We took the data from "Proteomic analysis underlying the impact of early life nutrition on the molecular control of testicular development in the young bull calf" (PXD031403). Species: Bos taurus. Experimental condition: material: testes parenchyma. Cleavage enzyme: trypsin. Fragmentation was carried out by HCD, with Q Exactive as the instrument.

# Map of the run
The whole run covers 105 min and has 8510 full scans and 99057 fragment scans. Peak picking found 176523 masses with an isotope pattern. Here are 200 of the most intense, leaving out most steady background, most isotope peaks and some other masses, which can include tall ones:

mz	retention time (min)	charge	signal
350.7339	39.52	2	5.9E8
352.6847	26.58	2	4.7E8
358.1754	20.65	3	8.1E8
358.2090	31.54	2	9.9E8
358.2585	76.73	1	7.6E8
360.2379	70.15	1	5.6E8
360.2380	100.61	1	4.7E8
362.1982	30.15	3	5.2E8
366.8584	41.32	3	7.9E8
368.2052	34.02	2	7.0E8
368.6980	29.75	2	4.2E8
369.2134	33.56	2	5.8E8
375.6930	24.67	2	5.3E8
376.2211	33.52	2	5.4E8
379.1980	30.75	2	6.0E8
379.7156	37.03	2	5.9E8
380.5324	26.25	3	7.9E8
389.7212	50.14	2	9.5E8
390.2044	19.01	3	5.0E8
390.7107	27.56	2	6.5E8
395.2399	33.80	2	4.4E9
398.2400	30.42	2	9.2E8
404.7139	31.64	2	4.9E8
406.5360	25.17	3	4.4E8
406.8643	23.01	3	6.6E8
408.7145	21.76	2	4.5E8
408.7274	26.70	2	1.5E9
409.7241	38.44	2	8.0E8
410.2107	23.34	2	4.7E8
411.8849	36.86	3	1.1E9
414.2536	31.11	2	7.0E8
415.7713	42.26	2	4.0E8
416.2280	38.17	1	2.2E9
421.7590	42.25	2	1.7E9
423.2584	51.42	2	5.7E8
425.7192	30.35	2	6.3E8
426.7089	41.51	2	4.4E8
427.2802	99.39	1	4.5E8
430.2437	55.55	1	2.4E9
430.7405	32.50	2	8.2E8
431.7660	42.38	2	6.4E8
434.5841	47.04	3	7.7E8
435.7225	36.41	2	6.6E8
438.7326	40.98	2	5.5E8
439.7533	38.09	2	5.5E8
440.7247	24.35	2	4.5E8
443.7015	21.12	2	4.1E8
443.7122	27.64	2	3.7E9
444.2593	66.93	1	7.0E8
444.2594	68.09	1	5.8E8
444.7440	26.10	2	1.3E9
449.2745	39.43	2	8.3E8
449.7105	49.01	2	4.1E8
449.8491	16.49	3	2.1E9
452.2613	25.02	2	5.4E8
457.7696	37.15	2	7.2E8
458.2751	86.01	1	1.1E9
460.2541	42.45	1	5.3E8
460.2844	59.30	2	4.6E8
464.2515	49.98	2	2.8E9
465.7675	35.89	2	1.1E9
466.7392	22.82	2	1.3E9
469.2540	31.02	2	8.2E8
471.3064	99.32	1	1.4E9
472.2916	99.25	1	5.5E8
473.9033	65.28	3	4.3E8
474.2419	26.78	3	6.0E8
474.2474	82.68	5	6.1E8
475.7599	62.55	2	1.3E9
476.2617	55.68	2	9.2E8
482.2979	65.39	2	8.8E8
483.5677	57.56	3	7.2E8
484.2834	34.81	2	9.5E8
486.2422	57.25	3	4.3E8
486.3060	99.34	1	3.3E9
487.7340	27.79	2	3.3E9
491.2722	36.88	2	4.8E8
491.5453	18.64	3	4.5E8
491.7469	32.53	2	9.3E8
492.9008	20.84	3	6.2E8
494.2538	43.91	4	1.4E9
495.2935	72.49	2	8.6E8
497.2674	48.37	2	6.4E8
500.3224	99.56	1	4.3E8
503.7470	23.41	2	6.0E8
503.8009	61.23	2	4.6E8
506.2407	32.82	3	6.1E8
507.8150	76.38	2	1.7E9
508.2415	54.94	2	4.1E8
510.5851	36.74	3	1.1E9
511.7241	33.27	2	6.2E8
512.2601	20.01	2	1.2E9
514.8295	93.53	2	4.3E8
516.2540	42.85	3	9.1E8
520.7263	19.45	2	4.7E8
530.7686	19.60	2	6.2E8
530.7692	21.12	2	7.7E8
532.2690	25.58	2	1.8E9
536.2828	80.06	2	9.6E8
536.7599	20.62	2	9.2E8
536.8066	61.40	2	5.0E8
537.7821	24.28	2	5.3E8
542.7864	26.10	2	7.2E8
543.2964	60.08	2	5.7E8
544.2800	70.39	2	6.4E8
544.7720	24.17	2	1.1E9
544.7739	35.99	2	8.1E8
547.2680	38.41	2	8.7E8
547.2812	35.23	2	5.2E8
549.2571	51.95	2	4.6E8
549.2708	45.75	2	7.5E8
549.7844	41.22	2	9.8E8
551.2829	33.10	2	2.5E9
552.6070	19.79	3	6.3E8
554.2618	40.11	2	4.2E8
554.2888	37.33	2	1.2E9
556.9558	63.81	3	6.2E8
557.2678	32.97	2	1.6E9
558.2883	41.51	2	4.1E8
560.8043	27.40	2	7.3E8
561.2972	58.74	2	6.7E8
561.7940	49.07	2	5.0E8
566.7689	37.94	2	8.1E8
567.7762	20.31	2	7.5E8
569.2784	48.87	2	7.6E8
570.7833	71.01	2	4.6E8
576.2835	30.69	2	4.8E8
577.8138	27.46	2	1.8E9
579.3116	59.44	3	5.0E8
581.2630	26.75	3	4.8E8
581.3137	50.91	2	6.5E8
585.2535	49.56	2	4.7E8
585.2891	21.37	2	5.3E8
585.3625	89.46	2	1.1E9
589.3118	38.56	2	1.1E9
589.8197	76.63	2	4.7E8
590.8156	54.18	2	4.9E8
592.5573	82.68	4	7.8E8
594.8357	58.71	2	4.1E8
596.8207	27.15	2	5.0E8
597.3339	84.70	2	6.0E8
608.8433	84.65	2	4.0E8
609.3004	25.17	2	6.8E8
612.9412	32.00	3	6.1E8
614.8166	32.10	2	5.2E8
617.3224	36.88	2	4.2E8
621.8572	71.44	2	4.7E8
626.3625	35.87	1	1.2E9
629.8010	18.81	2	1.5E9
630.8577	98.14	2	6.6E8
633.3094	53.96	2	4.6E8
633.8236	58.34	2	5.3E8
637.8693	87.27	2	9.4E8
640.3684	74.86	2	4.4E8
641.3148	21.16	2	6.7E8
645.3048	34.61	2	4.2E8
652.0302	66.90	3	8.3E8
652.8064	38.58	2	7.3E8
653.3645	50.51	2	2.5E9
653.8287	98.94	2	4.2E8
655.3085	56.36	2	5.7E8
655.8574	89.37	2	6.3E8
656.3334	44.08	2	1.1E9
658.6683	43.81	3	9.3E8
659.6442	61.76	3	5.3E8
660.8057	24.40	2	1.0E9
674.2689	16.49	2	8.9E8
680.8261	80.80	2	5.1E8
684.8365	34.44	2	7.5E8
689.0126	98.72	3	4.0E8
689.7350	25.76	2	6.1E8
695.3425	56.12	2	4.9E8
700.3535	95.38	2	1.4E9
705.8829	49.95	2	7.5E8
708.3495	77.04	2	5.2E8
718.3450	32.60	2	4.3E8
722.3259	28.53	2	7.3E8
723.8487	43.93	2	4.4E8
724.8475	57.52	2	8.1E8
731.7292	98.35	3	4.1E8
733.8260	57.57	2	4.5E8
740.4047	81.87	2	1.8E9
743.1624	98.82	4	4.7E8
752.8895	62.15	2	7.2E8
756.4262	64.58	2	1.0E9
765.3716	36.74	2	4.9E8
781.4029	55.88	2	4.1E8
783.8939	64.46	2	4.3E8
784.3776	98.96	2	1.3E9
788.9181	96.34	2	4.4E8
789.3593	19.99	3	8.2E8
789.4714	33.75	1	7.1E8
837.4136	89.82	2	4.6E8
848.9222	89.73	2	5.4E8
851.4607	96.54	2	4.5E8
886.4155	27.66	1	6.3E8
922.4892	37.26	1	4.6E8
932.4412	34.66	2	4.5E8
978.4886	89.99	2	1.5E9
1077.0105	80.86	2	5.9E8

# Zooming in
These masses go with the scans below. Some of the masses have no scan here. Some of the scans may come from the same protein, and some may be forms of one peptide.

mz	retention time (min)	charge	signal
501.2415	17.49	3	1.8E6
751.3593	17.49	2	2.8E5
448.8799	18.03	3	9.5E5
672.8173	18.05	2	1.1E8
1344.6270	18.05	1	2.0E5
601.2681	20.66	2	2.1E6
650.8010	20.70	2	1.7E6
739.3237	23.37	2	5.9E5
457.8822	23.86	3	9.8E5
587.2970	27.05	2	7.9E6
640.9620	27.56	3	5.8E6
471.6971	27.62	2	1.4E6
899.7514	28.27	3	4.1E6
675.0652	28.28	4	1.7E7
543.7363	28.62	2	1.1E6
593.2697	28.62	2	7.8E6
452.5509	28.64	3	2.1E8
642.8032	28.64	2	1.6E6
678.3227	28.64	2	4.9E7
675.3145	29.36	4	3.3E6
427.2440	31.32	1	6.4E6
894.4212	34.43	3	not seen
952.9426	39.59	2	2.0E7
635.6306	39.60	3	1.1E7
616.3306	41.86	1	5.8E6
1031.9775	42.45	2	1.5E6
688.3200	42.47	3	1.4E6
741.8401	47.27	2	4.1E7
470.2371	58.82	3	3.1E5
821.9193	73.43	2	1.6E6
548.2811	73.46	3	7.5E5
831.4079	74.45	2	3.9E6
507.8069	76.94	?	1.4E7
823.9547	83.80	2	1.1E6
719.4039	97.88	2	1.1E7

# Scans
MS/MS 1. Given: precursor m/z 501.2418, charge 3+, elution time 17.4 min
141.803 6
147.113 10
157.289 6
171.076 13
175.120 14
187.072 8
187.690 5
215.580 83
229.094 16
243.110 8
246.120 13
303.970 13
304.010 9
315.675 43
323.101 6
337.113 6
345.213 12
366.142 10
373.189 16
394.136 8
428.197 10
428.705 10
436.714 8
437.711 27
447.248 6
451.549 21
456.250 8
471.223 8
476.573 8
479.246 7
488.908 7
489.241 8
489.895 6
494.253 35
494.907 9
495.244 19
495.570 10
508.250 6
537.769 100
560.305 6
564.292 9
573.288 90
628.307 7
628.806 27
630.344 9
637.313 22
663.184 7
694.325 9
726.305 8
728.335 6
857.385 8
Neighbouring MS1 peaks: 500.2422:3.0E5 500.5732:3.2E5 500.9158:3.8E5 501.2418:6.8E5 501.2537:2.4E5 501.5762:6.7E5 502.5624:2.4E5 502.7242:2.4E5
Best match: GGNQASLEN[Deamidated]GNAGRR, 99%
Assigned peaks:
m/z 175.120: y1
m/z 229.094: b3
m/z 243.110: internal NQ
m/z 315.675: y6^2
m/z 373.189: y7^2
m/z 428.705: y8-H2O^2
m/z 437.711: y8^2
m/z 494.253: y9^2
m/z 495.244: prec-H2O^3
m/z 495.570: prec-NH3^3
m/z 537.769: y10^2
m/z 573.288: y11^2
m/z 628.307: b7
m/z 628.806: y12-NH3^2
m/z 630.344: y6
m/z 637.313: y12^2
m/z 857.385: y8-NH3

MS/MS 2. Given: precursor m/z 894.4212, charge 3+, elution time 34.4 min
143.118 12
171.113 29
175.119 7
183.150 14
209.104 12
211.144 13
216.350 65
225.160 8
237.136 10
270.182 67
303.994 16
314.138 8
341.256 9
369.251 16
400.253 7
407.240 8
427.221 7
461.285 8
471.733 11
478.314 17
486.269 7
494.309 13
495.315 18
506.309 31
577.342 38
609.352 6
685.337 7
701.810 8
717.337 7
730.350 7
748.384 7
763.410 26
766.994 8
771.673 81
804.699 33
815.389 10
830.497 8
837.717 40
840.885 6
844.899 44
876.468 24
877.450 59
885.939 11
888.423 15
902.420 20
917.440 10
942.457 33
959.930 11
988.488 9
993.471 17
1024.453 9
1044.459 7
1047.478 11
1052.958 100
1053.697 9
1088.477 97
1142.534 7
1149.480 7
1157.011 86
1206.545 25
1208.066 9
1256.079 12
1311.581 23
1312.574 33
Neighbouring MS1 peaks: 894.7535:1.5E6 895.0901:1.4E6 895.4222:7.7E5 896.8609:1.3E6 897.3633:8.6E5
Best match: AVVVHAGEDDMGRGGNQASLENGNAGR, 99%
Assigned peaks:
m/z 143.118: a2
m/z 171.113: b2
m/z 175.119: y1
m/z 209.104: internal HA
m/z 237.136: internal VH
m/z 270.182: b3
m/z 341.256: a4
m/z 369.251: b4
m/z 407.240: internal VVHA
m/z 478.314: a5
m/z 506.309: b5
m/z 577.342: b6
m/z 717.337: y7
m/z 763.410: b8
m/z 804.699: y24^3
m/z 837.717: y25^3
m/z 844.899: y17^2
m/z 888.423: prec-H2O^3
m/z 902.420: y18^2
m/z 917.440: y9
m/z 959.930: y19^2
m/z 988.488: y10
m/z 993.471: b10
m/z 1024.453: y20^2
m/z 1044.459: y21-NH3^2
m/z 1047.478: b21^2
m/z 1052.958: y21^2
m/z 1088.477: y22^2
m/z 1157.011: y23^2
m/z 1206.545: y24^2
m/z 1256.079: y25^2

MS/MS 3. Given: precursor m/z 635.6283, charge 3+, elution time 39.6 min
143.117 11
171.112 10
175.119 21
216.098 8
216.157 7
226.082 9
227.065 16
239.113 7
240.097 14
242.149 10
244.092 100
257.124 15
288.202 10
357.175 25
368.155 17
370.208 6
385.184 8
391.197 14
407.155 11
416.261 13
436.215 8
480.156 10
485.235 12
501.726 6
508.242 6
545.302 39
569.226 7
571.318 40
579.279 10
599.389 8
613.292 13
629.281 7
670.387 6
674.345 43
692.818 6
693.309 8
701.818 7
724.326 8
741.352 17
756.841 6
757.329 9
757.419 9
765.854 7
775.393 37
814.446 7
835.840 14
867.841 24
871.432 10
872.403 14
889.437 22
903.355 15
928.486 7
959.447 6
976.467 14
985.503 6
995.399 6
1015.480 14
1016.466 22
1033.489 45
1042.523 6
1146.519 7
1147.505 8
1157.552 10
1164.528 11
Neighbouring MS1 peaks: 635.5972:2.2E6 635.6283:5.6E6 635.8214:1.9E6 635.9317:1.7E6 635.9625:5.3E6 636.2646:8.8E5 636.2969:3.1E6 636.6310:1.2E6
Best match: DQIQQQMGSNTEEQIR, 99%
Assigned peaks:
m/z 175.119: y1
m/z 216.098: a2
m/z 226.082: b2-H2O
m/z 227.065: b2-NH3
m/z 242.149: internal QI
m/z 244.092: b2
m/z 257.124: internal QQ
m/z 288.202: y2
m/z 357.175: b3
m/z 370.208: internal QIQ
m/z 385.184: internal QQQ
m/z 416.261: y3
m/z 436.215: y7-H2O^2
m/z 485.235: b4
m/z 508.242: y9-H2O^2
m/z 545.302: y4
m/z 613.292: b5
m/z 674.345: y5
m/z 701.818: y12-H2O^2
m/z 724.326: b6-NH3
m/z 741.352: b6
m/z 765.854: y13-H2O^2
m/z 775.393: y6
m/z 871.432: y7-H2O
m/z 889.437: y7
m/z 959.447: y8-NH3
m/z 976.467: y8
m/z 1015.480: y9-H2O
m/z 1033.489: y9
m/z 1146.519: y10-H2O
m/z 1147.505: y10-NH3
m/z 1164.528: y10

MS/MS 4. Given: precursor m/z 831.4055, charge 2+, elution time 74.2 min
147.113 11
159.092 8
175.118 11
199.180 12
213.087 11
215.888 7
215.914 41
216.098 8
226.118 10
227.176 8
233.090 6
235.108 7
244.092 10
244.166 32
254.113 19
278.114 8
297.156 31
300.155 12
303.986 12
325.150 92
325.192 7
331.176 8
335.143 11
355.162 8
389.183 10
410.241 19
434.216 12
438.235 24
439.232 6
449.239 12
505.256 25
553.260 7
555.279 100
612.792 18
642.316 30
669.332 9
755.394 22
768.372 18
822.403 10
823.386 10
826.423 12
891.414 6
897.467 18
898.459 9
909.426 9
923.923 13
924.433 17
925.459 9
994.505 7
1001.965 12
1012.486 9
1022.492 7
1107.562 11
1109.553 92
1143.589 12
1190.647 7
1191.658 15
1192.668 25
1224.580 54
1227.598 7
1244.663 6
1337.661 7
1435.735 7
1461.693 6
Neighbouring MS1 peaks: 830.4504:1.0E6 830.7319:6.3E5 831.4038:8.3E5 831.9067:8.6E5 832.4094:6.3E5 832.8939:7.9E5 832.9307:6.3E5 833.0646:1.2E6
Best match: [Gln->pyro-Glu]-QAAAIDPDAALHAVC[Carbamidomethyl]R, 99%
Assigned peaks:
m/z 175.118: y1
m/z 213.087: internal DP
m/z 226.118: a3
m/z 254.113: b3
m/z 297.156: a4
m/z 300.155: internal AID
m/z 325.150: b4
m/z 335.143: y2
m/z 355.162: internal PDAA
m/z 410.241: a5
m/z 434.216: y3
m/z 438.235: b5
m/z 449.239: y8^2
m/z 505.256: y4
m/z 553.260: b6
m/z 555.279: y10^2
m/z 612.792: y11^2
m/z 642.316: y5
m/z 669.332: y12^2
m/z 755.394: y6
m/z 822.403: prec-H2O^2
m/z 826.423: y7
m/z 897.467: y8
m/z 1012.486: y9
m/z 1109.553: y10
m/z 1224.580: y11
m/z 1337.661: y12

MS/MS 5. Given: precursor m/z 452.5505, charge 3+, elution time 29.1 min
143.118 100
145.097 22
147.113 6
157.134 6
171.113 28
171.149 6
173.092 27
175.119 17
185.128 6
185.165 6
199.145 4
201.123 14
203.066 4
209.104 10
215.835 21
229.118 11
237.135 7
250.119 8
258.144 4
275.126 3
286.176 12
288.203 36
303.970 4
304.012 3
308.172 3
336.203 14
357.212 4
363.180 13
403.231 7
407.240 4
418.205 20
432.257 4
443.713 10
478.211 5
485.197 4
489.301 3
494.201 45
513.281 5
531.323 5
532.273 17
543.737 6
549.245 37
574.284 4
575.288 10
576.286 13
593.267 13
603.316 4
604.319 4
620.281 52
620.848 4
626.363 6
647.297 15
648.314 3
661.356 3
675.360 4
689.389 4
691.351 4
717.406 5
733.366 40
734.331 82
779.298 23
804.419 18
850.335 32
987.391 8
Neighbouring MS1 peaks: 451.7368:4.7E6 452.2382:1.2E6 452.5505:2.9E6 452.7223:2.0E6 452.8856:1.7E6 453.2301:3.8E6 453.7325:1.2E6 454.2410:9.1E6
Compared with scan 2, this peptide measures about 1325.61 Da lighter. The peaks in common include that scan's b2 and y1. Moved by the same mass, divided by the ion's charge: scan 2's y23^2 to 494.201 (y9^2 here), y24^2 to 543.737 (y10^2 here), y25^2 to 593.267 (y11^2 here).
Best match: AVVVHAGEDDMGR, 99%
Assigned peaks:
m/z 143.118: a2
m/z 171.113: b2
m/z 175.119: y1
m/z 308.172: internal VHA
m/z 336.203: internal VVH
m/z 363.180: y3
m/z 407.240: internal VVHA
m/z 478.211: y4
m/z 485.197: y9-H2O^2
m/z 494.201: y9^2
m/z 543.737: y10^2
m/z 593.267: y11^2
m/z 779.298: y7
m/z 850.335: y8
m/z 987.391: y9

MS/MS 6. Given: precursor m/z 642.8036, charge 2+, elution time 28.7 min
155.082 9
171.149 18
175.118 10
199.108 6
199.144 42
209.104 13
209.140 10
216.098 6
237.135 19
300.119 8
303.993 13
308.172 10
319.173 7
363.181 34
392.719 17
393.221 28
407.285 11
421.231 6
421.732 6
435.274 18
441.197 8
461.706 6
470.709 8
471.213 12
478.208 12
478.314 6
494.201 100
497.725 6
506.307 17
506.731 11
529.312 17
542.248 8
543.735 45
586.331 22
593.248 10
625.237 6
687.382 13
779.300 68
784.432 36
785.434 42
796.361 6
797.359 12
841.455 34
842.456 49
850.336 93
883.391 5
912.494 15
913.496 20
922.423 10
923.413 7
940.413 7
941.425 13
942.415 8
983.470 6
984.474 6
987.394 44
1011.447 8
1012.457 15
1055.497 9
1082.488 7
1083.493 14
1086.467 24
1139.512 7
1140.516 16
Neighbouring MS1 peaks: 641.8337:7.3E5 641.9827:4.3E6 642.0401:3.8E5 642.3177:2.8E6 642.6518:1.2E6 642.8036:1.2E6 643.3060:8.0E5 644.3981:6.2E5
Compared with scan 5, this peptide measures about 71.04 Da lighter. The two peak together, so the shorter may have broken off the longer in the ion source. The peaks in common include that scan's y1, y3, y4, y7, y8, y9, y9^2 and y10^2.
Best match: VVVHAGEDDMGR, 99%
Assigned peaks:
m/z 171.149: a2
m/z 175.118: y1
m/z 199.144: b2
m/z 209.104: internal HA
m/z 209.140: internal VH-CO
m/z 237.135: internal VH
m/z 308.172: internal VHA
m/z 363.181: y3
m/z 435.274: b4
m/z 478.208: y4
m/z 478.314: a5
m/z 494.201: y9^2
m/z 506.307: b5
m/z 543.735: y10^2
m/z 779.300: y7
m/z 850.336: y8
m/z 922.423: b9
m/z 987.394: y9
m/z 1086.467: y10

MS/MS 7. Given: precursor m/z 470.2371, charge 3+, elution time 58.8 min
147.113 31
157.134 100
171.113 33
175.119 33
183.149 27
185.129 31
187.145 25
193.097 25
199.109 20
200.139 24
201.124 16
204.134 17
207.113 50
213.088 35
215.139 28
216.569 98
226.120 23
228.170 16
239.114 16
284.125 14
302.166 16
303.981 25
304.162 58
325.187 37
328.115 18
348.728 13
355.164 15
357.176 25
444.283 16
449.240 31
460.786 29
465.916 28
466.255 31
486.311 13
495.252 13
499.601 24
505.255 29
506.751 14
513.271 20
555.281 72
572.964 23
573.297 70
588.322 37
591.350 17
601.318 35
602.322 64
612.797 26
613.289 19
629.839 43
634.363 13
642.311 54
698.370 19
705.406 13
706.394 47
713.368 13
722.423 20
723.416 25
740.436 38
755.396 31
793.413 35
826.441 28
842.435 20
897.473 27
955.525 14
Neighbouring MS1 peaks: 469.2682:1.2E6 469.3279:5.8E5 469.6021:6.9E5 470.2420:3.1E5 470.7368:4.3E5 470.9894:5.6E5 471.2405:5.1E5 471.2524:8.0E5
Against scan 4, this peptide measures about 253.11 Da lighter. Recurring here: that scan's y4, y5, y6, y7, y8, y8^2, y10^2 and y11^2. Moved by the same mass: scan 4's b5 to 185.129 (b2 here).
Best match: AIDPDAALHAVC[Carbamidomethyl]R, 99%
Assigned peaks:
m/z 157.134: a2
m/z 175.119: y1
m/z 185.129: b2
m/z 284.125: internal PDA
m/z 328.115: internal DPD
m/z 355.164: internal PDAA
m/z 449.240: y8^2
m/z 505.255: y4
m/z 506.751: y9^2
m/z 555.281: y10^2
m/z 612.797: y11^2
m/z 642.311: y5
m/z 755.396: y6
m/z 826.441: y7
m/z 897.473: y8

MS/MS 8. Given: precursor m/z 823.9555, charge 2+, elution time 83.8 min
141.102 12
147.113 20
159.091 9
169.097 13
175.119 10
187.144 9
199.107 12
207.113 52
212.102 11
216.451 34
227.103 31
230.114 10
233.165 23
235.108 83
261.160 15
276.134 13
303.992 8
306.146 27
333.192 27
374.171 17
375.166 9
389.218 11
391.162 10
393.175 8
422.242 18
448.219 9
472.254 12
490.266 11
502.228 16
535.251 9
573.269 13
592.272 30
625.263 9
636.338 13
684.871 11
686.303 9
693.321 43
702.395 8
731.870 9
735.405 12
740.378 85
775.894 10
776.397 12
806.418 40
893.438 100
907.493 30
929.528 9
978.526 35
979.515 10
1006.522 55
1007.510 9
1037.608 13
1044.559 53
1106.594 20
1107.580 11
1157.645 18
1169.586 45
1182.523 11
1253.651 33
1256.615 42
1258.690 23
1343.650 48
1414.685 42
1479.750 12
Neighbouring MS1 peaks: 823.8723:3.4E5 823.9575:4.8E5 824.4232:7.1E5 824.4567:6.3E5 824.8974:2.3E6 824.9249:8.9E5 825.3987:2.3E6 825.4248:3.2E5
Best match: IFQTLN[Deamidated]GAVDEVVLK, 90%
Assigned peaks:
m/z 147.113: y1
m/z 233.165: a2
m/z 261.160: b2
m/z 389.218: b3
m/z 472.254: b4-H2O
m/z 490.266: b4
m/z 684.871: y13-H2O^2
m/z 929.528: y9
m/z 1044.559: y10
m/z 1157.645: y11
m/z 1258.690: y12

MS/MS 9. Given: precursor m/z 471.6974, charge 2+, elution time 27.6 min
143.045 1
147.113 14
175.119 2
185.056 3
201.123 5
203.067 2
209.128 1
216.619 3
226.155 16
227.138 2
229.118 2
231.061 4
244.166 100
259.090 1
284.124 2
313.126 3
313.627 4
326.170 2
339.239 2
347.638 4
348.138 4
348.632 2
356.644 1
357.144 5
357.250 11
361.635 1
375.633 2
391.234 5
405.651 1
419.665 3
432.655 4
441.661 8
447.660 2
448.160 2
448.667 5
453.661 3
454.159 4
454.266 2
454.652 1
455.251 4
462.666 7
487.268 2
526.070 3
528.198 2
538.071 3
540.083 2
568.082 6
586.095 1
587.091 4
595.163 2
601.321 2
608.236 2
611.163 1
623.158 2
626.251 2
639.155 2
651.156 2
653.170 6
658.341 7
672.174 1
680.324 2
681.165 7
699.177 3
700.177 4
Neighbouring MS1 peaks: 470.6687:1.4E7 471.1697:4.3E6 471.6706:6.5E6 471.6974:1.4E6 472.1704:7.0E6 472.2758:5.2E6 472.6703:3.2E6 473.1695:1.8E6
Best match: M[Oxidation]DSSDPFK, 75%; or M[Oxidation]DSSDFPK, 15%
The peaks leave doubt about the order of one residue pair.
Assigned peaks (first sequence):
m/z 147.113: y1
m/z 391.234: y3
m/z 680.324: y6

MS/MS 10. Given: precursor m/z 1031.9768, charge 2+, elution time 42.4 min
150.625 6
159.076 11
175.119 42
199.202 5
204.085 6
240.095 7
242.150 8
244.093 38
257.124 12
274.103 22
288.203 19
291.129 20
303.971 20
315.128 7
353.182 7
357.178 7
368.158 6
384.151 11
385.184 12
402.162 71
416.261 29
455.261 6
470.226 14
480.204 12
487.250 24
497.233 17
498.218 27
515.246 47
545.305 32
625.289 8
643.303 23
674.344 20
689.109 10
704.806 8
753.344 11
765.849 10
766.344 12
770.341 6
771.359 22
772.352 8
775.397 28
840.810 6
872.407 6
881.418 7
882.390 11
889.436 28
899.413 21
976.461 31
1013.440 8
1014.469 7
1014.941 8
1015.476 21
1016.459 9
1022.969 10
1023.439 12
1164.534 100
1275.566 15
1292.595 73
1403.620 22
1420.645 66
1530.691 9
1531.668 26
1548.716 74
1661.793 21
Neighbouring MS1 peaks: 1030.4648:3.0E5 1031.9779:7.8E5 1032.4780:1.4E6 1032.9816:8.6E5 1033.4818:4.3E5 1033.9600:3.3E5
Relative to scan 3, this peptide measures about 158.08 Da heavier. The peaks in common include scan 3's y2, y3, y4, y5, y6, y7, y8 and y10. Moved by the same mass: that scan's b2 to 402.162 (b4 here), b3 to 515.246 (b5 here), b4 to 643.303 (b6 here), b5 to 771.359 (b7 here), b6 to 899.413 (b8 here).
Best match: SADQIQQQMGSNTEEQIR, 99%
Assigned peaks:
m/z 159.076: b2
m/z 175.119: y1
m/z 242.150: internal QI
m/z 244.093: internal DQ
m/z 257.124: internal QQ
m/z 274.103: b3
m/z 288.203: y2
m/z 315.128: internal ADQ
m/z 357.178: internal DQI
m/z 384.151: b4-H2O
m/z 385.184: internal QQQ
m/z 402.162: b4
m/z 416.261: y3
m/z 487.250: a5
m/z 497.233: b5-H2O
m/z 498.218: b5-NH3
m/z 515.246: b5
m/z 545.305: y4
m/z 625.289: b6-H2O
m/z 643.303: b6
m/z 674.344: y5
m/z 753.344: b7-H2O
m/z 765.849: y13-H2O^2
m/z 766.344: y13-NH3^2
m/z 771.359: b7
m/z 775.397: y6
m/z 872.407: y7-NH3
m/z 881.418: b8-H2O
m/z 882.390: b8-NH3
m/z 889.436: y7
m/z 899.413: b8
m/z 976.461: y8
m/z 1013.440: b9-NH3
m/z 1015.476: y9-H2O
m/z 1016.459: y9-NH3
m/z 1022.969: prec-H2O^2
m/z 1164.534: y10
m/z 1275.566: y11-NH3
m/z 1292.595: y11
m/z 1403.620: y12-NH3
m/z 1420.645: y12
m/z 1530.691: y13-H2O
m/z 1531.668: y13-NH3
m/z 1548.716: y13
m/z 1661.793: y14

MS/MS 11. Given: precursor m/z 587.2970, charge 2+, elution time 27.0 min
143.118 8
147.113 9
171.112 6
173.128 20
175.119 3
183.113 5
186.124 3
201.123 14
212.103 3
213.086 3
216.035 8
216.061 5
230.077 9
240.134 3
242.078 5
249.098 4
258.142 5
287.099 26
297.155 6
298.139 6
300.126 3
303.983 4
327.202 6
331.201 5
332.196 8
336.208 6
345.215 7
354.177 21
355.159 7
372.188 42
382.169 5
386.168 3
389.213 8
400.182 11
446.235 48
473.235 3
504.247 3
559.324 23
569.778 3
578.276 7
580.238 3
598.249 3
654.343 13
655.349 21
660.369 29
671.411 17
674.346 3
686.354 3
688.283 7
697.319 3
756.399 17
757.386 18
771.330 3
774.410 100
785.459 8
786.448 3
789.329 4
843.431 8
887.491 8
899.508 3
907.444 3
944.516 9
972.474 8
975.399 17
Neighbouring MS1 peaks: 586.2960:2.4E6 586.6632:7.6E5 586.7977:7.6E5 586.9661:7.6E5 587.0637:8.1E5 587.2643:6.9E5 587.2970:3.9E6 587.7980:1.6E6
Best match: GGDGINTIGGGQK, 99%
Assigned peaks:
m/z 143.118: internal GI-CO
m/z 147.113: y1
m/z 171.112: internal GI
m/z 230.077: b3
m/z 258.142: y2-NH3
m/z 287.099: b4
m/z 332.196: y3
m/z 372.188: y4-NH3
m/z 382.169: b5-H2O
m/z 389.213: y4
m/z 400.182: b5
m/z 446.235: y5
m/z 559.324: y6
m/z 598.249: b7-NH3
m/z 660.369: y7
m/z 756.399: y8-H2O
m/z 757.386: y8-NH3
m/z 774.410: y8
m/z 887.491: y9
m/z 944.516: y10

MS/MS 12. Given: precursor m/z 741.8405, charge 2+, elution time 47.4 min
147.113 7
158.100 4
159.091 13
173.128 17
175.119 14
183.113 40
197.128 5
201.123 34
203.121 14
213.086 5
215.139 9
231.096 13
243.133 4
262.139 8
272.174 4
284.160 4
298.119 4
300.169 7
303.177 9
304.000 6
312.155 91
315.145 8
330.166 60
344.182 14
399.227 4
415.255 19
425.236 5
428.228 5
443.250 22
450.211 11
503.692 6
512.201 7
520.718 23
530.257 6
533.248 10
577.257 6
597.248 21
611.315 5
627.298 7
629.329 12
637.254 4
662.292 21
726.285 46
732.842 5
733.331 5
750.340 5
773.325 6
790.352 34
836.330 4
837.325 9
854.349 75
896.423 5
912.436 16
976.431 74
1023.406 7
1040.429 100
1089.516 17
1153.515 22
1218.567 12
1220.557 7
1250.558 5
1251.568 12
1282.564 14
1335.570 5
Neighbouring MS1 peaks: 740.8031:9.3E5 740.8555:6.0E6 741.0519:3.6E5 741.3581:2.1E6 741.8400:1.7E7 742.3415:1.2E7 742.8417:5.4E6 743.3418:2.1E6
Best match: VTEIWQEM[Oxidation]M[Oxidation]QR, 99%
Assigned peaks:
m/z 159.091: W immonium
m/z 173.128: a2
m/z 175.119: y1
m/z 183.113: b2-H2O
m/z 201.123: b2
m/z 213.086: internal TE-H2O
m/z 215.139: internal EI-CO
m/z 231.096: internal TE
m/z 243.133: internal EI
m/z 272.174: internal IW-CO
m/z 300.169: internal IW
m/z 303.177: y2
m/z 312.155: b3-H2O
m/z 315.145: internal WQ
m/z 330.166: b3
m/z 344.182: internal TEI
m/z 415.255: a4
m/z 425.236: b4-H2O
m/z 428.228: internal IWQ
m/z 443.250: b4
m/z 450.211: y3
m/z 512.201: y7-NH3^2
m/z 520.718: y7^2
m/z 530.257: internal TEIW
m/z 533.248: y4-CH4SO
m/z 577.257: y8^2
m/z 597.248: y4
m/z 611.315: b5-H2O
m/z 629.329: b5
m/z 662.292: y5-CH4SO
m/z 726.285: y5
m/z 733.331: prec-NH3^2
m/z 790.352: y6-CH4SO
m/z 836.330: y6-H2O
m/z 837.325: y6-NH3
m/z 854.349: y6
m/z 976.431: y7-CH4SO
m/z 1023.406: y7-NH3
m/z 1040.429: y7
m/z 1089.516: y8-CH4SO
m/z 1153.515: y8
m/z 1282.564: y9

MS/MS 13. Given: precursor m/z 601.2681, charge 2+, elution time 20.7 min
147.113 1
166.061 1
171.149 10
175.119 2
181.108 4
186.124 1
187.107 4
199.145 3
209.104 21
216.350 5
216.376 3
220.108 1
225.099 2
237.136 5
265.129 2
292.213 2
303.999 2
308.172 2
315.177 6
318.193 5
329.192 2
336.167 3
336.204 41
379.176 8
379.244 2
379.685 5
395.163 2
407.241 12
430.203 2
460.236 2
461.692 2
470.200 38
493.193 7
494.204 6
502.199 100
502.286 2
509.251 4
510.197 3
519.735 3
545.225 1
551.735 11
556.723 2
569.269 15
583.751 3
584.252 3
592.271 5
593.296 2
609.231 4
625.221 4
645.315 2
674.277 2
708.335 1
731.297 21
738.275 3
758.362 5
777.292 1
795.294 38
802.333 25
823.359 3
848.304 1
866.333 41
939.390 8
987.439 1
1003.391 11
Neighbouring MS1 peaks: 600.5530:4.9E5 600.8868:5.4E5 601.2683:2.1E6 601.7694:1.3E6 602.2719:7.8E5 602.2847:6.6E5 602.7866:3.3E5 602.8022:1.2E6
Against scan 6, this peptide measures about 83.07 Da lighter. Recurring here: scan 6's b2 and y1. Moved by the same mass, divided by the ion's charge: that scan's y10 to 1003.391 (y9 here), y10^2 to 502.199 (y9^2 here).
Best match: VVHAGEDDM[Oxidation]GR, 99%
Assigned peaks:
m/z 171.149: a2
m/z 175.119: y1
m/z 181.108: internal HA-CO
m/z 199.145: b2
m/z 209.104: internal HA
m/z 237.136: internal VH
m/z 308.172: internal VHA
m/z 315.177: y3-CH4SO
m/z 318.193: b3-H2O
m/z 336.204: b3
m/z 379.176: y3
m/z 379.244: a4
m/z 407.241: b4
m/z 430.203: y4-CH4SO
m/z 470.200: y9-CH4SO^2
m/z 493.193: y9-H2O^2
m/z 494.204: y4
m/z 502.199: y9^2
m/z 519.735: y10-CH4SO^2
m/z 551.735: y10^2
m/z 569.269: prec-CH4SO^2
m/z 609.231: y5
m/z 674.277: y6-CH4SO
m/z 708.335: b7
m/z 731.297: y7-CH4SO
m/z 738.275: y6
m/z 777.292: y7-H2O
m/z 795.294: y7
m/z 802.333: y8-CH4SO
m/z 823.359: b8
m/z 866.333: y8
m/z 939.390: y9-CH4SO
m/z 1003.391: y9

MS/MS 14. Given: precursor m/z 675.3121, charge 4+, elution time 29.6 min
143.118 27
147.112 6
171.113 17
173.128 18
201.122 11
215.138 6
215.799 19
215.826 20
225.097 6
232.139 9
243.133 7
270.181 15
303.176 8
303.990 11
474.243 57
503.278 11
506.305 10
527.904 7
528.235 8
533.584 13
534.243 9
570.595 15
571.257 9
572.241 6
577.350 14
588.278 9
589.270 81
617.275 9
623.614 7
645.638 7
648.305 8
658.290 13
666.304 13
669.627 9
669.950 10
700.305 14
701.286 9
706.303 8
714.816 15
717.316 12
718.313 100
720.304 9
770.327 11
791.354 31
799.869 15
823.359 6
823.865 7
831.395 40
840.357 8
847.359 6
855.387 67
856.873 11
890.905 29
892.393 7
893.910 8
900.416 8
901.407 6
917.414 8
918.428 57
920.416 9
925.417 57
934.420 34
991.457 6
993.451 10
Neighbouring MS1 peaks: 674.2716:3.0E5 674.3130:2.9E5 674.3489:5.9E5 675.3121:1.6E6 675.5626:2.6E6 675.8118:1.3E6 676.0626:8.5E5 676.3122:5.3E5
Against scan 2, the neutral mass is about 16.98 Da heavier. The peaks in common include that scan's b2, b3, b5, b6 and b10.
Best match: AVVVHAGEDDM[Oxidation]GRGGNQASLEN[Deamidated]GNAGR, 95%
Assigned peaks:
m/z 143.118: a2
m/z 171.113: b2
m/z 173.128: internal SL-CO
m/z 201.122: internal SL
m/z 215.138: internal LE-CO
m/z 232.139: y2
m/z 243.133: internal LE
m/z 270.181: b3
m/z 303.176: y3
m/z 474.243: y5
m/z 506.305: b5
m/z 527.904: b16^3
m/z 528.235: b16^3 13C
m/z 570.595: b17^3
m/z 572.241: y6-NH3
m/z 577.350: b6
m/z 589.270: y6
m/z 700.305: y7-H2O
m/z 701.286: y7-NH3
m/z 718.313: y7
m/z 791.354: b16^2
m/z 831.395: y8
m/z 855.387: b17^2
m/z 890.905: b18^2
m/z 900.416: y9-H2O
m/z 901.407: y9-NH3
m/z 918.428: y9
m/z 925.417: b19-H2O^2
m/z 934.420: b19^2
m/z 993.451: b10

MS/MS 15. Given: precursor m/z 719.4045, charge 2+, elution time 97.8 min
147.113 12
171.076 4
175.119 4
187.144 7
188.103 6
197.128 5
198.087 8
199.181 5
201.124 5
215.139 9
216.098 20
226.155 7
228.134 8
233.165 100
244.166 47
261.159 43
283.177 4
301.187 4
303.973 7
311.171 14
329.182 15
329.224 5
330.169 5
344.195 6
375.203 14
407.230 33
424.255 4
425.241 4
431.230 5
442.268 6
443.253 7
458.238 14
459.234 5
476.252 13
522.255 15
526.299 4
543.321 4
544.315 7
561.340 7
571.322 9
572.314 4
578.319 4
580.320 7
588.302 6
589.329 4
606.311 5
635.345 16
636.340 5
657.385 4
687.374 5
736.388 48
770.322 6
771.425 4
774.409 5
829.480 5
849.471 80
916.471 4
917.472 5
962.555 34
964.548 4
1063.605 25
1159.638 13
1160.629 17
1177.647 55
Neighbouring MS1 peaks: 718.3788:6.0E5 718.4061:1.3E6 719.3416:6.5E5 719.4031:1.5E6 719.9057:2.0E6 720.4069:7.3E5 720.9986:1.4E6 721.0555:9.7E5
Best match: FLNTLLTLDYPK, 99%
Assigned peaks:
m/z 147.113: y1
m/z 187.144: internal TL-CO
m/z 188.103: internal NT-CO
m/z 197.128: internal TL-H2O
m/z 198.087: internal NT-H2O
m/z 215.139: internal TL
m/z 216.098: internal NT
m/z 226.155: y2-H2O
m/z 228.134: internal LN
m/z 233.165: a2
m/z 244.166: y2
m/z 261.159: b2
m/z 311.171: internal LNT-H2O
m/z 329.182: internal LNT
m/z 375.203: b3
m/z 407.230: y3
m/z 425.241: y7^2
m/z 442.268: internal LNTL
m/z 443.253: internal LTLD
m/z 458.238: b4-H2O
m/z 476.252: b4
m/z 522.255: y4
m/z 561.340: a5
m/z 571.322: b5-H2O
m/z 572.314: b5-NH3
m/z 580.320: y10-H2O^2
m/z 589.329: b5
m/z 635.345: y5
m/z 736.388: y6
m/z 849.471: y7
m/z 962.555: y8
m/z 1063.605: y9
m/z 1159.638: y10-H2O
m/z 1160.629: y10-NH3
m/z 1177.647: y10

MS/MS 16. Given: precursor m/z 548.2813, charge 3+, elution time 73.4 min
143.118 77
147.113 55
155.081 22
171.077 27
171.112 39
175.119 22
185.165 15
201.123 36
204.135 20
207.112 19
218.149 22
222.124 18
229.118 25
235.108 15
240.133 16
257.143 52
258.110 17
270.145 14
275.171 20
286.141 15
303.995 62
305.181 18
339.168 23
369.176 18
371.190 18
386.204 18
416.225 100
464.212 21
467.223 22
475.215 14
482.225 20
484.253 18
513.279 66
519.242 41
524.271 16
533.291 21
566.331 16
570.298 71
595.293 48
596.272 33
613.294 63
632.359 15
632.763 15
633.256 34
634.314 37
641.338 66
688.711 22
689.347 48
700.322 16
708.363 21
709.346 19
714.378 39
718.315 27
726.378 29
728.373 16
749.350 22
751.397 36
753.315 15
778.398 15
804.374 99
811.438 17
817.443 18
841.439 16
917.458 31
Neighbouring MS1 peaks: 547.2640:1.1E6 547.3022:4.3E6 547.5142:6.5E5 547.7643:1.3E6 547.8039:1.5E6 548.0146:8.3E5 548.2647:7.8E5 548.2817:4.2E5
Best match: QQVQELLDGLDEQK, 99%
Assigned peaks:
m/z 147.113: y1
m/z 275.171: y2
m/z 286.141: internal LDG
m/z 339.168: b3-NH3
m/z 371.190: internal QEL
m/z 386.204: y3-H2O
m/z 467.223: b4-NH3
m/z 484.253: b4
m/z 519.242: y4
m/z 596.272: b5-NH3
m/z 613.294: b5
m/z 689.347: y6
m/z 708.363: b6-H2O
m/z 709.346: b6-NH3
m/z 726.378: b6
m/z 804.374: y7
m/z 917.458: y8

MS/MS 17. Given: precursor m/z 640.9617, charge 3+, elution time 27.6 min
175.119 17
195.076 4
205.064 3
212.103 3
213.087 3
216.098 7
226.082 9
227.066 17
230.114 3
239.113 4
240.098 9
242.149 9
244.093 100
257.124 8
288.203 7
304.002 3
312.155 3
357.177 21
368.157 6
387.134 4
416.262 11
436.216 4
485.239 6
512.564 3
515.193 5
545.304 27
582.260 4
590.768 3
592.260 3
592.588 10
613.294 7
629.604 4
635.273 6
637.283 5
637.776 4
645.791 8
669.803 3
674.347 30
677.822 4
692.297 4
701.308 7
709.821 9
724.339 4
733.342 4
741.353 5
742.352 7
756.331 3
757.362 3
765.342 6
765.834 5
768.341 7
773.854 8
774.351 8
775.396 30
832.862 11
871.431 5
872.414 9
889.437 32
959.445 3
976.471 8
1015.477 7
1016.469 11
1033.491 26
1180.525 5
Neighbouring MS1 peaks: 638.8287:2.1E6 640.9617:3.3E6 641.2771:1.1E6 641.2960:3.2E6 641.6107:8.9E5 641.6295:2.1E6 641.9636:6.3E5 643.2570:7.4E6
Against scan 3, this peptide measures about 16.00 Da heavier. The peaks in common include that scan's y2, y3, y4, y5, y6, y7, y8 and y9. Shifted by that mass: scan 3's y10 to 1180.525.
Best match: DQIQQQM[Oxidation]GSNTEEQIR, 99%
Assigned peaks:
m/z 175.119: y1
m/z 205.064: internal M[Oxidation]G
m/z 216.098: a2
m/z 226.082: b2-H2O
m/z 227.066: b2-NH3
m/z 242.149: internal QI
m/z 244.093: b2
m/z 257.124: internal QQ
m/z 288.203: y2
m/z 357.177: b3
m/z 416.262: y3
m/z 436.216: y7-H2O^2
m/z 485.239: b4
m/z 545.304: y4
m/z 582.260: y10-NH3^2
m/z 590.768: y10^2
m/z 613.294: b5
m/z 645.791: y11-H2O^2
m/z 674.347: y5
m/z 709.821: y12-H2O^2
m/z 741.353: b6
m/z 773.854: y13-H2O^2
m/z 774.351: y13-H2O^2 13C
m/z 775.396: y6
m/z 871.431: y7-H2O
m/z 872.414: y7-NH3
m/z 889.437: y7
m/z 959.445: y8-NH3
m/z 976.471: y8
m/z 1015.477: y9-H2O
m/z 1016.469: y9-NH3
m/z 1033.491: y9
m/z 1180.525: y10

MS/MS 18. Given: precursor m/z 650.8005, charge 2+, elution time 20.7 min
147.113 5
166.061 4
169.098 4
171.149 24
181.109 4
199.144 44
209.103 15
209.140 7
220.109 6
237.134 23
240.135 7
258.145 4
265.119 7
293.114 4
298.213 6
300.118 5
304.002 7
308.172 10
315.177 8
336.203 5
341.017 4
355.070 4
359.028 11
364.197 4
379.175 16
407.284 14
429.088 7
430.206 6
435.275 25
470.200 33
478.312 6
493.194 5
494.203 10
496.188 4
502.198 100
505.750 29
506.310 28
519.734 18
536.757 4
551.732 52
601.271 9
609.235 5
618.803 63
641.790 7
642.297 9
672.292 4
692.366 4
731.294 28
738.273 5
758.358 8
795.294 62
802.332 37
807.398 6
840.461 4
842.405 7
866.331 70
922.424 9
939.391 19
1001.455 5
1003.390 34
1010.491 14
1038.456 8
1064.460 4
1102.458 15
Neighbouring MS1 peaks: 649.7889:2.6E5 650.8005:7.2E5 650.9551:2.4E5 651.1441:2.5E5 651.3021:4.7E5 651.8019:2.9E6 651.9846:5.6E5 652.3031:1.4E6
Against scan 6, this peptide measures about 15.99 Da heavier. The peaks in common include scan 6's b2, b4, b5 and b9. Moved by the same mass: that scan's y3 to 379.175, y4 to 494.203, y7 to 795.294, y8 to 866.331, y9 to 1003.390.
Best match: VVVHAGEDDM[Oxidation]GR, 99%
Assigned peaks:
m/z 171.149: a2
m/z 181.109: internal HA-CO
m/z 199.144: b2
m/z 209.103: internal HA
m/z 209.140: internal VH-CO
m/z 237.134: internal VH
m/z 298.213: b3
m/z 308.172: internal VHA
m/z 315.177: y3-CH4SO
m/z 336.203: internal VVH
m/z 379.175: y3
m/z 430.206: y4-CH4SO
m/z 435.275: b4
m/z 470.200: y9-CH4SO^2
m/z 478.312: a5
m/z 493.194: y9-H2O^2
m/z 494.203: y4
m/z 502.198: y9^2
m/z 506.310: b5
m/z 519.734: y10-CH4SO^2
m/z 551.732: y10^2
m/z 601.271: y11^2
m/z 609.235: y5
m/z 618.803: prec-CH4SO^2
m/z 641.790: prec-H2O^2
m/z 642.297: prec-H2O^2 13C
m/z 692.366: b7
m/z 731.294: y7-CH4SO
m/z 738.273: y6
m/z 795.294: y7
m/z 802.332: y8-CH4SO
m/z 807.398: b8
m/z 866.331: y8
m/z 922.424: b9
m/z 939.391: y9-CH4SO
m/z 1003.390: y9
m/z 1038.456: y10-CH4SO
m/z 1102.458: y10

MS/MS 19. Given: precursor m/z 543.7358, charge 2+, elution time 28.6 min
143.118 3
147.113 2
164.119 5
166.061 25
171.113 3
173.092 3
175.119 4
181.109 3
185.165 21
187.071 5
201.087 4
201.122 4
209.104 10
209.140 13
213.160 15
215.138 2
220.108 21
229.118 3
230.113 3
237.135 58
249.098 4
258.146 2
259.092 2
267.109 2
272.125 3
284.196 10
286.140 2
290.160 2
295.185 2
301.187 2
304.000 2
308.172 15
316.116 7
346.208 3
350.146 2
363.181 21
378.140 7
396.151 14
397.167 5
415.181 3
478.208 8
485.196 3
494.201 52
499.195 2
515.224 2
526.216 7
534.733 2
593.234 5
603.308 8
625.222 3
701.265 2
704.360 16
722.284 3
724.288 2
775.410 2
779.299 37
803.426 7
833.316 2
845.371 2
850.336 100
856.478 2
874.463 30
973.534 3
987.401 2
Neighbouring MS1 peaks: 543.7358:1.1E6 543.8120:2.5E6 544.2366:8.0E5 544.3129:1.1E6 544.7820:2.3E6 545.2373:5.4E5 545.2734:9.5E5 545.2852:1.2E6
Relative to scan 6, the neutral mass is about 198.14 Da lighter. The two peak together, so the shorter may have broken off the longer in the ion source. Shared peaks include that scan's y1, y3, y4, y7, y8, y9 and y9^2. Shifted by that mass: that scan's b4 to 237.135 (b2 here), b5 to 308.172 (b3 here), b9 to 724.288 (b7 here).
Best match: VHAGEDDMGR, 99%
Assigned peaks:
m/z 175.119: y1
m/z 181.109: internal HA-CO
m/z 187.071: internal GE
m/z 209.104: internal HA
m/z 209.140: a2
m/z 237.135: b2
m/z 290.160: b3-H2O
m/z 308.172: b3
m/z 363.181: y3
m/z 478.208: y4
m/z 485.196: y9-H2O^2
m/z 494.201: y9^2
m/z 534.733: prec-H2O^2
m/z 593.234: y5
m/z 722.284: y6
m/z 724.288: b7
m/z 779.299: y7
m/z 833.316: y8-NH3
m/z 850.336: y8
m/z 987.401: y9

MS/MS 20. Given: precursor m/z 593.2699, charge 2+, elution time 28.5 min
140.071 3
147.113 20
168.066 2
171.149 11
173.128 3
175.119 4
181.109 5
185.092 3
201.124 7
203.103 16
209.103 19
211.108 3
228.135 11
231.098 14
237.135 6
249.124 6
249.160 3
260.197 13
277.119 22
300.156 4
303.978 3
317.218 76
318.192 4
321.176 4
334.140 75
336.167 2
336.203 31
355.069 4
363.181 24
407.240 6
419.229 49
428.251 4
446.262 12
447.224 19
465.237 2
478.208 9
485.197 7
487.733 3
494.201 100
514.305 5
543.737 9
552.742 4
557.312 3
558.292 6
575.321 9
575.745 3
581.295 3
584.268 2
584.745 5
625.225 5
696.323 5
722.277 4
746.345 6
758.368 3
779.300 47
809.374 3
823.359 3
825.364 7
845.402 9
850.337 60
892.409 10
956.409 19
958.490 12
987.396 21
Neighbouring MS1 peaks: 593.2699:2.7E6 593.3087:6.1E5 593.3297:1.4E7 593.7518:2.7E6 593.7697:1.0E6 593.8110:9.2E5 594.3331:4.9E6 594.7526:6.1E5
Compared with scan 13, the neutral mass is about 16.00 Da lighter. Shared peaks include scan 13's b3, b4, b8 and y1. Moved by the same mass: that scan's y3 to 363.181, y4 to 478.208, y6 to 722.277, y7 to 779.300, y8 to 850.337.
Best match: VVHAGEDDMGR, 99%
Assigned peaks:
m/z 171.149: a2
m/z 175.119: y1
m/z 318.192: b3-H2O
m/z 336.203: b3
m/z 363.181: y3
m/z 407.240: b4
m/z 478.208: y4
m/z 485.197: y9-H2O^2
m/z 494.201: y9^2
m/z 543.737: y10^2
m/z 584.268: prec-H2O^2
m/z 722.277: y6
m/z 779.300: y7
m/z 823.359: b8
m/z 850.337: y8
m/z 987.396: y9

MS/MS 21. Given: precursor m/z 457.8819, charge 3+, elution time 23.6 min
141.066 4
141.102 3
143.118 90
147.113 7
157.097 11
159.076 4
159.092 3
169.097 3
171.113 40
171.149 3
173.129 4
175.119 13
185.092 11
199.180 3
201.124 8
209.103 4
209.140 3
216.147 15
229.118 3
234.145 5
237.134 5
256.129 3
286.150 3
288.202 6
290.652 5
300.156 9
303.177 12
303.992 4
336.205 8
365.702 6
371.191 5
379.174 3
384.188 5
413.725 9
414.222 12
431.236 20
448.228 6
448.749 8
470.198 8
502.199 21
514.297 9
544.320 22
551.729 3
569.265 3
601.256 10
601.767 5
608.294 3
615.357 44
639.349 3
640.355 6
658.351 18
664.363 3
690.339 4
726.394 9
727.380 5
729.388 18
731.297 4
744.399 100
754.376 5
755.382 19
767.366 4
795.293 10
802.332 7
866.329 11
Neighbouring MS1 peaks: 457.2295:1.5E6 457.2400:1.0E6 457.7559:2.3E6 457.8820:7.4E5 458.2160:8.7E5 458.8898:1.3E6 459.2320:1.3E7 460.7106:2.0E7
Against scan 5, the neutral mass is about 15.99 Da heavier. Shared peaks include scan 5's b2 and y1. Moved by the same mass, divided by the ion's charge: that scan's y3 to 379.174, y7 to 795.293, y8 to 866.329, y9^2 to 502.199, y10^2 to 551.729.
Best match: AVVVHAGEDDM[Oxidation]GR, 99%
Assigned peaks:
m/z 143.118: a2
m/z 171.113: b2
m/z 175.119: y1
m/z 336.205: internal VVH
m/z 379.174: y3
m/z 470.198: y9-CH4SO^2
m/z 502.199: y9^2
m/z 551.729: y10^2
m/z 731.297: y7-CH4SO
m/z 795.293: y7
m/z 802.332: y8-CH4SO
m/z 866.329: y8

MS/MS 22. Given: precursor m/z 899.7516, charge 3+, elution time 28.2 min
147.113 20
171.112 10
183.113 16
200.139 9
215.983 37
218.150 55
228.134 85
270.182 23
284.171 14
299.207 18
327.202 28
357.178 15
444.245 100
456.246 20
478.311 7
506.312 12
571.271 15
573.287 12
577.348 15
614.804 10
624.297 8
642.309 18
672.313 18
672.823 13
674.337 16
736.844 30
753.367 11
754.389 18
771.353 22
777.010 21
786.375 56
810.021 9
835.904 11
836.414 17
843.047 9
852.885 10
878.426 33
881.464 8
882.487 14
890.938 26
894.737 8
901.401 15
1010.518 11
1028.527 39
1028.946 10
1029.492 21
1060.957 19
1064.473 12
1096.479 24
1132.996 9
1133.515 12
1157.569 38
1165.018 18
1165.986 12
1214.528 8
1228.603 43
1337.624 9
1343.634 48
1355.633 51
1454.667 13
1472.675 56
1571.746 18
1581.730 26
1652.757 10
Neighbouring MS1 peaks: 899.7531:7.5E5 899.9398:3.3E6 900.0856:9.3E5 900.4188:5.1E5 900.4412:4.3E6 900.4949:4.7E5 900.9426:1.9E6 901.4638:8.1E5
Compared with scan 14, this peptide measures about 0.99 Da lighter. Shared peaks include scan 14's b2, b3, b5 and b6.
Best match: AVVVHAGEDDM[Oxidation]GRGGNQASLENGNAGR, 90%
Assigned peaks:
m/z 171.112: b2
m/z 270.182: b3
m/z 478.311: a5
m/z 506.312: b5
m/z 577.348: b6
m/z 672.823: y14^2
m/z 843.047: y25^3
m/z 852.885: y17^2
m/z 878.426: b9
m/z 901.401: y18-H2O^2
m/z 1060.957: y21^2
m/z 1064.473: y22-CH4SO^2
m/z 1096.479: y22^2
m/z 1165.018: y23^2
m/z 1214.528: y24^2
m/z 1581.730: b16
Likely interfering peptide: GAVVEDAEEPKTEPEAK [z=2] - y1 147.113, y2 218.150, b3 228.134, b4 327.202, y4 444.245, b5 456.246, b6 571.271, y5 573.287, b7 642.309, y6 674.337, b8 771.353, y9 1028.527, y10 1157.569, y11 1228.603, y12 1343.634, b13 1355.633, y13 1472.675, y14 1571.746

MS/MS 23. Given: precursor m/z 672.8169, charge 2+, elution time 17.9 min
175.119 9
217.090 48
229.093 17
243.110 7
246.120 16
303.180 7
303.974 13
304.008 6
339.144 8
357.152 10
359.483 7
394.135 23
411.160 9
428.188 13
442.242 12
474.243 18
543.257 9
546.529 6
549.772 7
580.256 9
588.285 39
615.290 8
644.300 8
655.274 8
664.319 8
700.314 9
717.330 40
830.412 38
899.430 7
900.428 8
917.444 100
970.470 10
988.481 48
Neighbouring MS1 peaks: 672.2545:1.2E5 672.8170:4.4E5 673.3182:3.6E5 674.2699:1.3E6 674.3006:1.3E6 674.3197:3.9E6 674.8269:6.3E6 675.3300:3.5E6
Against scan 2, this peptide measures about 1336.62 Da lighter. The peaks in common include that scan's y1, y7, y9 and y10.
Best match: GGNQASLENGNAGR, 99%
Assigned peaks:
m/z 175.119: y1
m/z 229.093: b3
m/z 243.110: internal NQ
m/z 303.180: y3
m/z 339.144: b4-H2O
m/z 357.152: b4
m/z 411.160: b5-NH3
m/z 428.188: b5
m/z 474.243: y5
m/z 549.772: y11-H2O^2
m/z 588.285: y6
m/z 644.300: y13^2
m/z 717.330: y7
m/z 830.412: y8
m/z 899.430: y9-H2O
m/z 900.428: y9-NH3
m/z 917.444: y9
m/z 970.470: y10-H2O
m/z 988.481: y10

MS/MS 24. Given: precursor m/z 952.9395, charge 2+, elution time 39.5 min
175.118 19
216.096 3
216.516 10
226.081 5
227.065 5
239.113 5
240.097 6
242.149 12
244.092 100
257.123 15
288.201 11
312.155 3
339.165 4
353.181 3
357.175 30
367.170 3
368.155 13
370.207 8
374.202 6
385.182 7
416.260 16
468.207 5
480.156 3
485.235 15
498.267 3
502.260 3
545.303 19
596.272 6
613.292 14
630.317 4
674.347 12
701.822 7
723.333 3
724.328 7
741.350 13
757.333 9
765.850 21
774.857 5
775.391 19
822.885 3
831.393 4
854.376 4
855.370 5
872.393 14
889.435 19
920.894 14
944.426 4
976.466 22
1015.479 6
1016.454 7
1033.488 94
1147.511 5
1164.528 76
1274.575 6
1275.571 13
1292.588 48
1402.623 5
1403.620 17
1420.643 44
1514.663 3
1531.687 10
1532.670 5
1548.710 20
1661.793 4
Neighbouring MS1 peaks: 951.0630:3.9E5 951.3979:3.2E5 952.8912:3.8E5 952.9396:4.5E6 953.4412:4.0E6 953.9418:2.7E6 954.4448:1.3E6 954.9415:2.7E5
The same neutral mass as scan 3, in a different charge state and at about the same time. Recurring here: that scan's y3, y4, y5, y6, y7, y8, y9 and y10.
Best match: DQIQQQMGSNTEEQIR, 99%
Assigned peaks:
m/z 175.118: y1
m/z 216.096: a2
m/z 226.081: b2-H2O
m/z 227.065: b2-NH3
m/z 242.149: internal QI
m/z 244.092: b2
m/z 257.123: internal QQ
m/z 288.201: y2
m/z 339.165: b3-H2O
m/z 357.175: b3
m/z 370.207: internal QIQ
m/z 385.182: internal QQQ
m/z 416.260: y3
m/z 468.207: b4-NH3
m/z 485.235: b4
m/z 498.267: internal QIQQ
m/z 545.303: y4
m/z 596.272: b5-NH3
m/z 613.292: b5
m/z 674.347: y5
m/z 701.822: y12-H2O^2
m/z 723.333: b6-H2O
m/z 724.328: b6-NH3
m/z 741.350: b6
m/z 765.850: y13-H2O^2
m/z 774.857: y13^2
m/z 775.391: y6
m/z 822.885: y14-NH3^2
m/z 831.393: y14^2
m/z 854.376: b7-H2O
m/z 855.370: b7-NH3
m/z 872.393: b7
m/z 889.435: y7
m/z 944.426: prec-NH3^2
m/z 976.466: y8
m/z 1015.479: y9-H2O
m/z 1033.488: y9
m/z 1147.511: y10-NH3
m/z 1164.528: y10
m/z 1274.575: y11-H2O
m/z 1275.571: y11-NH3
m/z 1292.588: y11
m/z 1402.623: y12-H2O
m/z 1403.620: y12-NH3
m/z 1420.643: y12
m/z 1531.687: y13-NH3
m/z 1548.710: y13
m/z 1661.793: y14

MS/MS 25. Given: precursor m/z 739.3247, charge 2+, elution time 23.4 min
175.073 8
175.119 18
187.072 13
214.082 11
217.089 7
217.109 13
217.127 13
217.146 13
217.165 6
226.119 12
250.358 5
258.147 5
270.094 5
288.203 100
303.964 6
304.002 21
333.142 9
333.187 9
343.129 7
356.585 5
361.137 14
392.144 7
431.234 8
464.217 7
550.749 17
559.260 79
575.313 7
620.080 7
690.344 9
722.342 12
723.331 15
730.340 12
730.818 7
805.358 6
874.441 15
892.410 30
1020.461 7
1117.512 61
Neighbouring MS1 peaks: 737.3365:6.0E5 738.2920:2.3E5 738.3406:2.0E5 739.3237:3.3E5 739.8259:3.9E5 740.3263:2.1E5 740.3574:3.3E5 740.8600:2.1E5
Best match: SSGEPQSDDIEASR, 99%
Assigned peaks:
m/z 175.073: b2
m/z 175.119: y1
m/z 187.072: internal GE
m/z 214.082: b3-H2O
m/z 226.119: internal PQ
m/z 333.142: a4
m/z 333.187: y3
m/z 343.129: b4-H2O
m/z 361.137: b4
m/z 550.749: y10-NH3^2
m/z 559.260: y10^2
m/z 575.313: y5
m/z 690.344: y6
m/z 730.818: prec-NH3^2
m/z 805.358: y7
m/z 892.410: y8
m/z 1020.461: y9
m/z 1117.512: y10

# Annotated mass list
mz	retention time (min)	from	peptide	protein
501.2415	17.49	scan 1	GGNQASLEN[Deamidated]GNAGRR	SOD3
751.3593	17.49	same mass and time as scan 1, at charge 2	GGNQASLEN[Deamidated]GNAGRR	SOD3
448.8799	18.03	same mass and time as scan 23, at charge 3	GGNQASLENGNAGR	SOD3
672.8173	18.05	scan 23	GGNQASLENGNAGR	SOD3
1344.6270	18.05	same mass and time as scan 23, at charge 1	GGNQASLENGNAGR	SOD3
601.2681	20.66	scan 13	VVHAGEDDM[Oxidation]GR	SOD3
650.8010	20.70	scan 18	VVVHAGEDDM[Oxidation]GR	SOD3
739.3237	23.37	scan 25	SSGEPQSDDIEASR	UBE3A
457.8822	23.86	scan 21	AVVVHAGEDDM[Oxidation]GR	SOD3
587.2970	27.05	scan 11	GGDGINTIGGGQK	PLOD2
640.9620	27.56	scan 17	DQIQQQM[Oxidation]GSNTEEQIR	SOD3
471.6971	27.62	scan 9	M[Oxidation]DSSDPFK (uncertain)	EPS15, if the peptide is right
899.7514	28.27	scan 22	AVVVHAGEDDM[Oxidation]GRGGNQASLENGNAGR	SOD3
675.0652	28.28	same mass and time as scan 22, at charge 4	AVVVHAGEDDM[Oxidation]GRGGNQASLENGNAGR	SOD3
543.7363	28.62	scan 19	VHAGEDDMGR	SOD3
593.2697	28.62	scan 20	VVHAGEDDMGR	SOD3
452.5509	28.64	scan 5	AVVVHAGEDDMGR	SOD3
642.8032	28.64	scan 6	VVVHAGEDDMGR	SOD3
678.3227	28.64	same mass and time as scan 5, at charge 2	AVVVHAGEDDMGR	SOD3
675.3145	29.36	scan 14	AVVVHAGEDDM[Oxidation]GRGGNQASLEN[Deamidated]GNAGR	SOD3
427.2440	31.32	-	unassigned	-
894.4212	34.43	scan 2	AVVVHAGEDDMGRGGNQASLENGNAGR	SOD3
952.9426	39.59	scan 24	DQIQQQMGSNTEEQIR	SOD3
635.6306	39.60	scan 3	DQIQQQMGSNTEEQIR	SOD3
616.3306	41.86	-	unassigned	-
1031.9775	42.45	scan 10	SADQIQQQMGSNTEEQIR	SOD3
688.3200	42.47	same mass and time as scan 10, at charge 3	SADQIQQQMGSNTEEQIR	SOD3
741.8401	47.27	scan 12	VTEIWQEM[Oxidation]M[Oxidation]QR	SOD3
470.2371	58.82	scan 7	AIDPDAALHAVC[Carbamidomethyl]R	SOD3
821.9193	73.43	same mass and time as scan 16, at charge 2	QQVQELLDGLDEQK	EPS15
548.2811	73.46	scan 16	QQVQELLDGLDEQK	EPS15
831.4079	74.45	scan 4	[Gln->pyro-Glu]-QAAAIDPDAALHAVC[Carbamidomethyl]R	SOD3
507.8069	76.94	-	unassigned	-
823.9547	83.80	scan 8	IFQTLN[Deamidated]GAVDEVVLK	PLOD2
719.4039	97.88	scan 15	FLNTLLTLDYPK	PLOD2

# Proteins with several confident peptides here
- Scans 1, 2, 3, 4, 5, 6, 7, 10, 12, 13, 14, 17, 18, 19, 20, 21, 22, 23 and 24: 12 peptides of Superoxide dismutase [Cu-Zn] (SOD3, A0AAA9TFG3). These scans cover residues 74-91, 97-123 and 236-263 of its 299 residues.
- Scans 8, 11 and 15: 3 peptides of Procollagen-lysine,2-oxoglutarate 5-dioxygenase 2 (PLOD2, A7MB83). These scans cover residues 81-93, 222-236 and 318-329 of its 762 residues.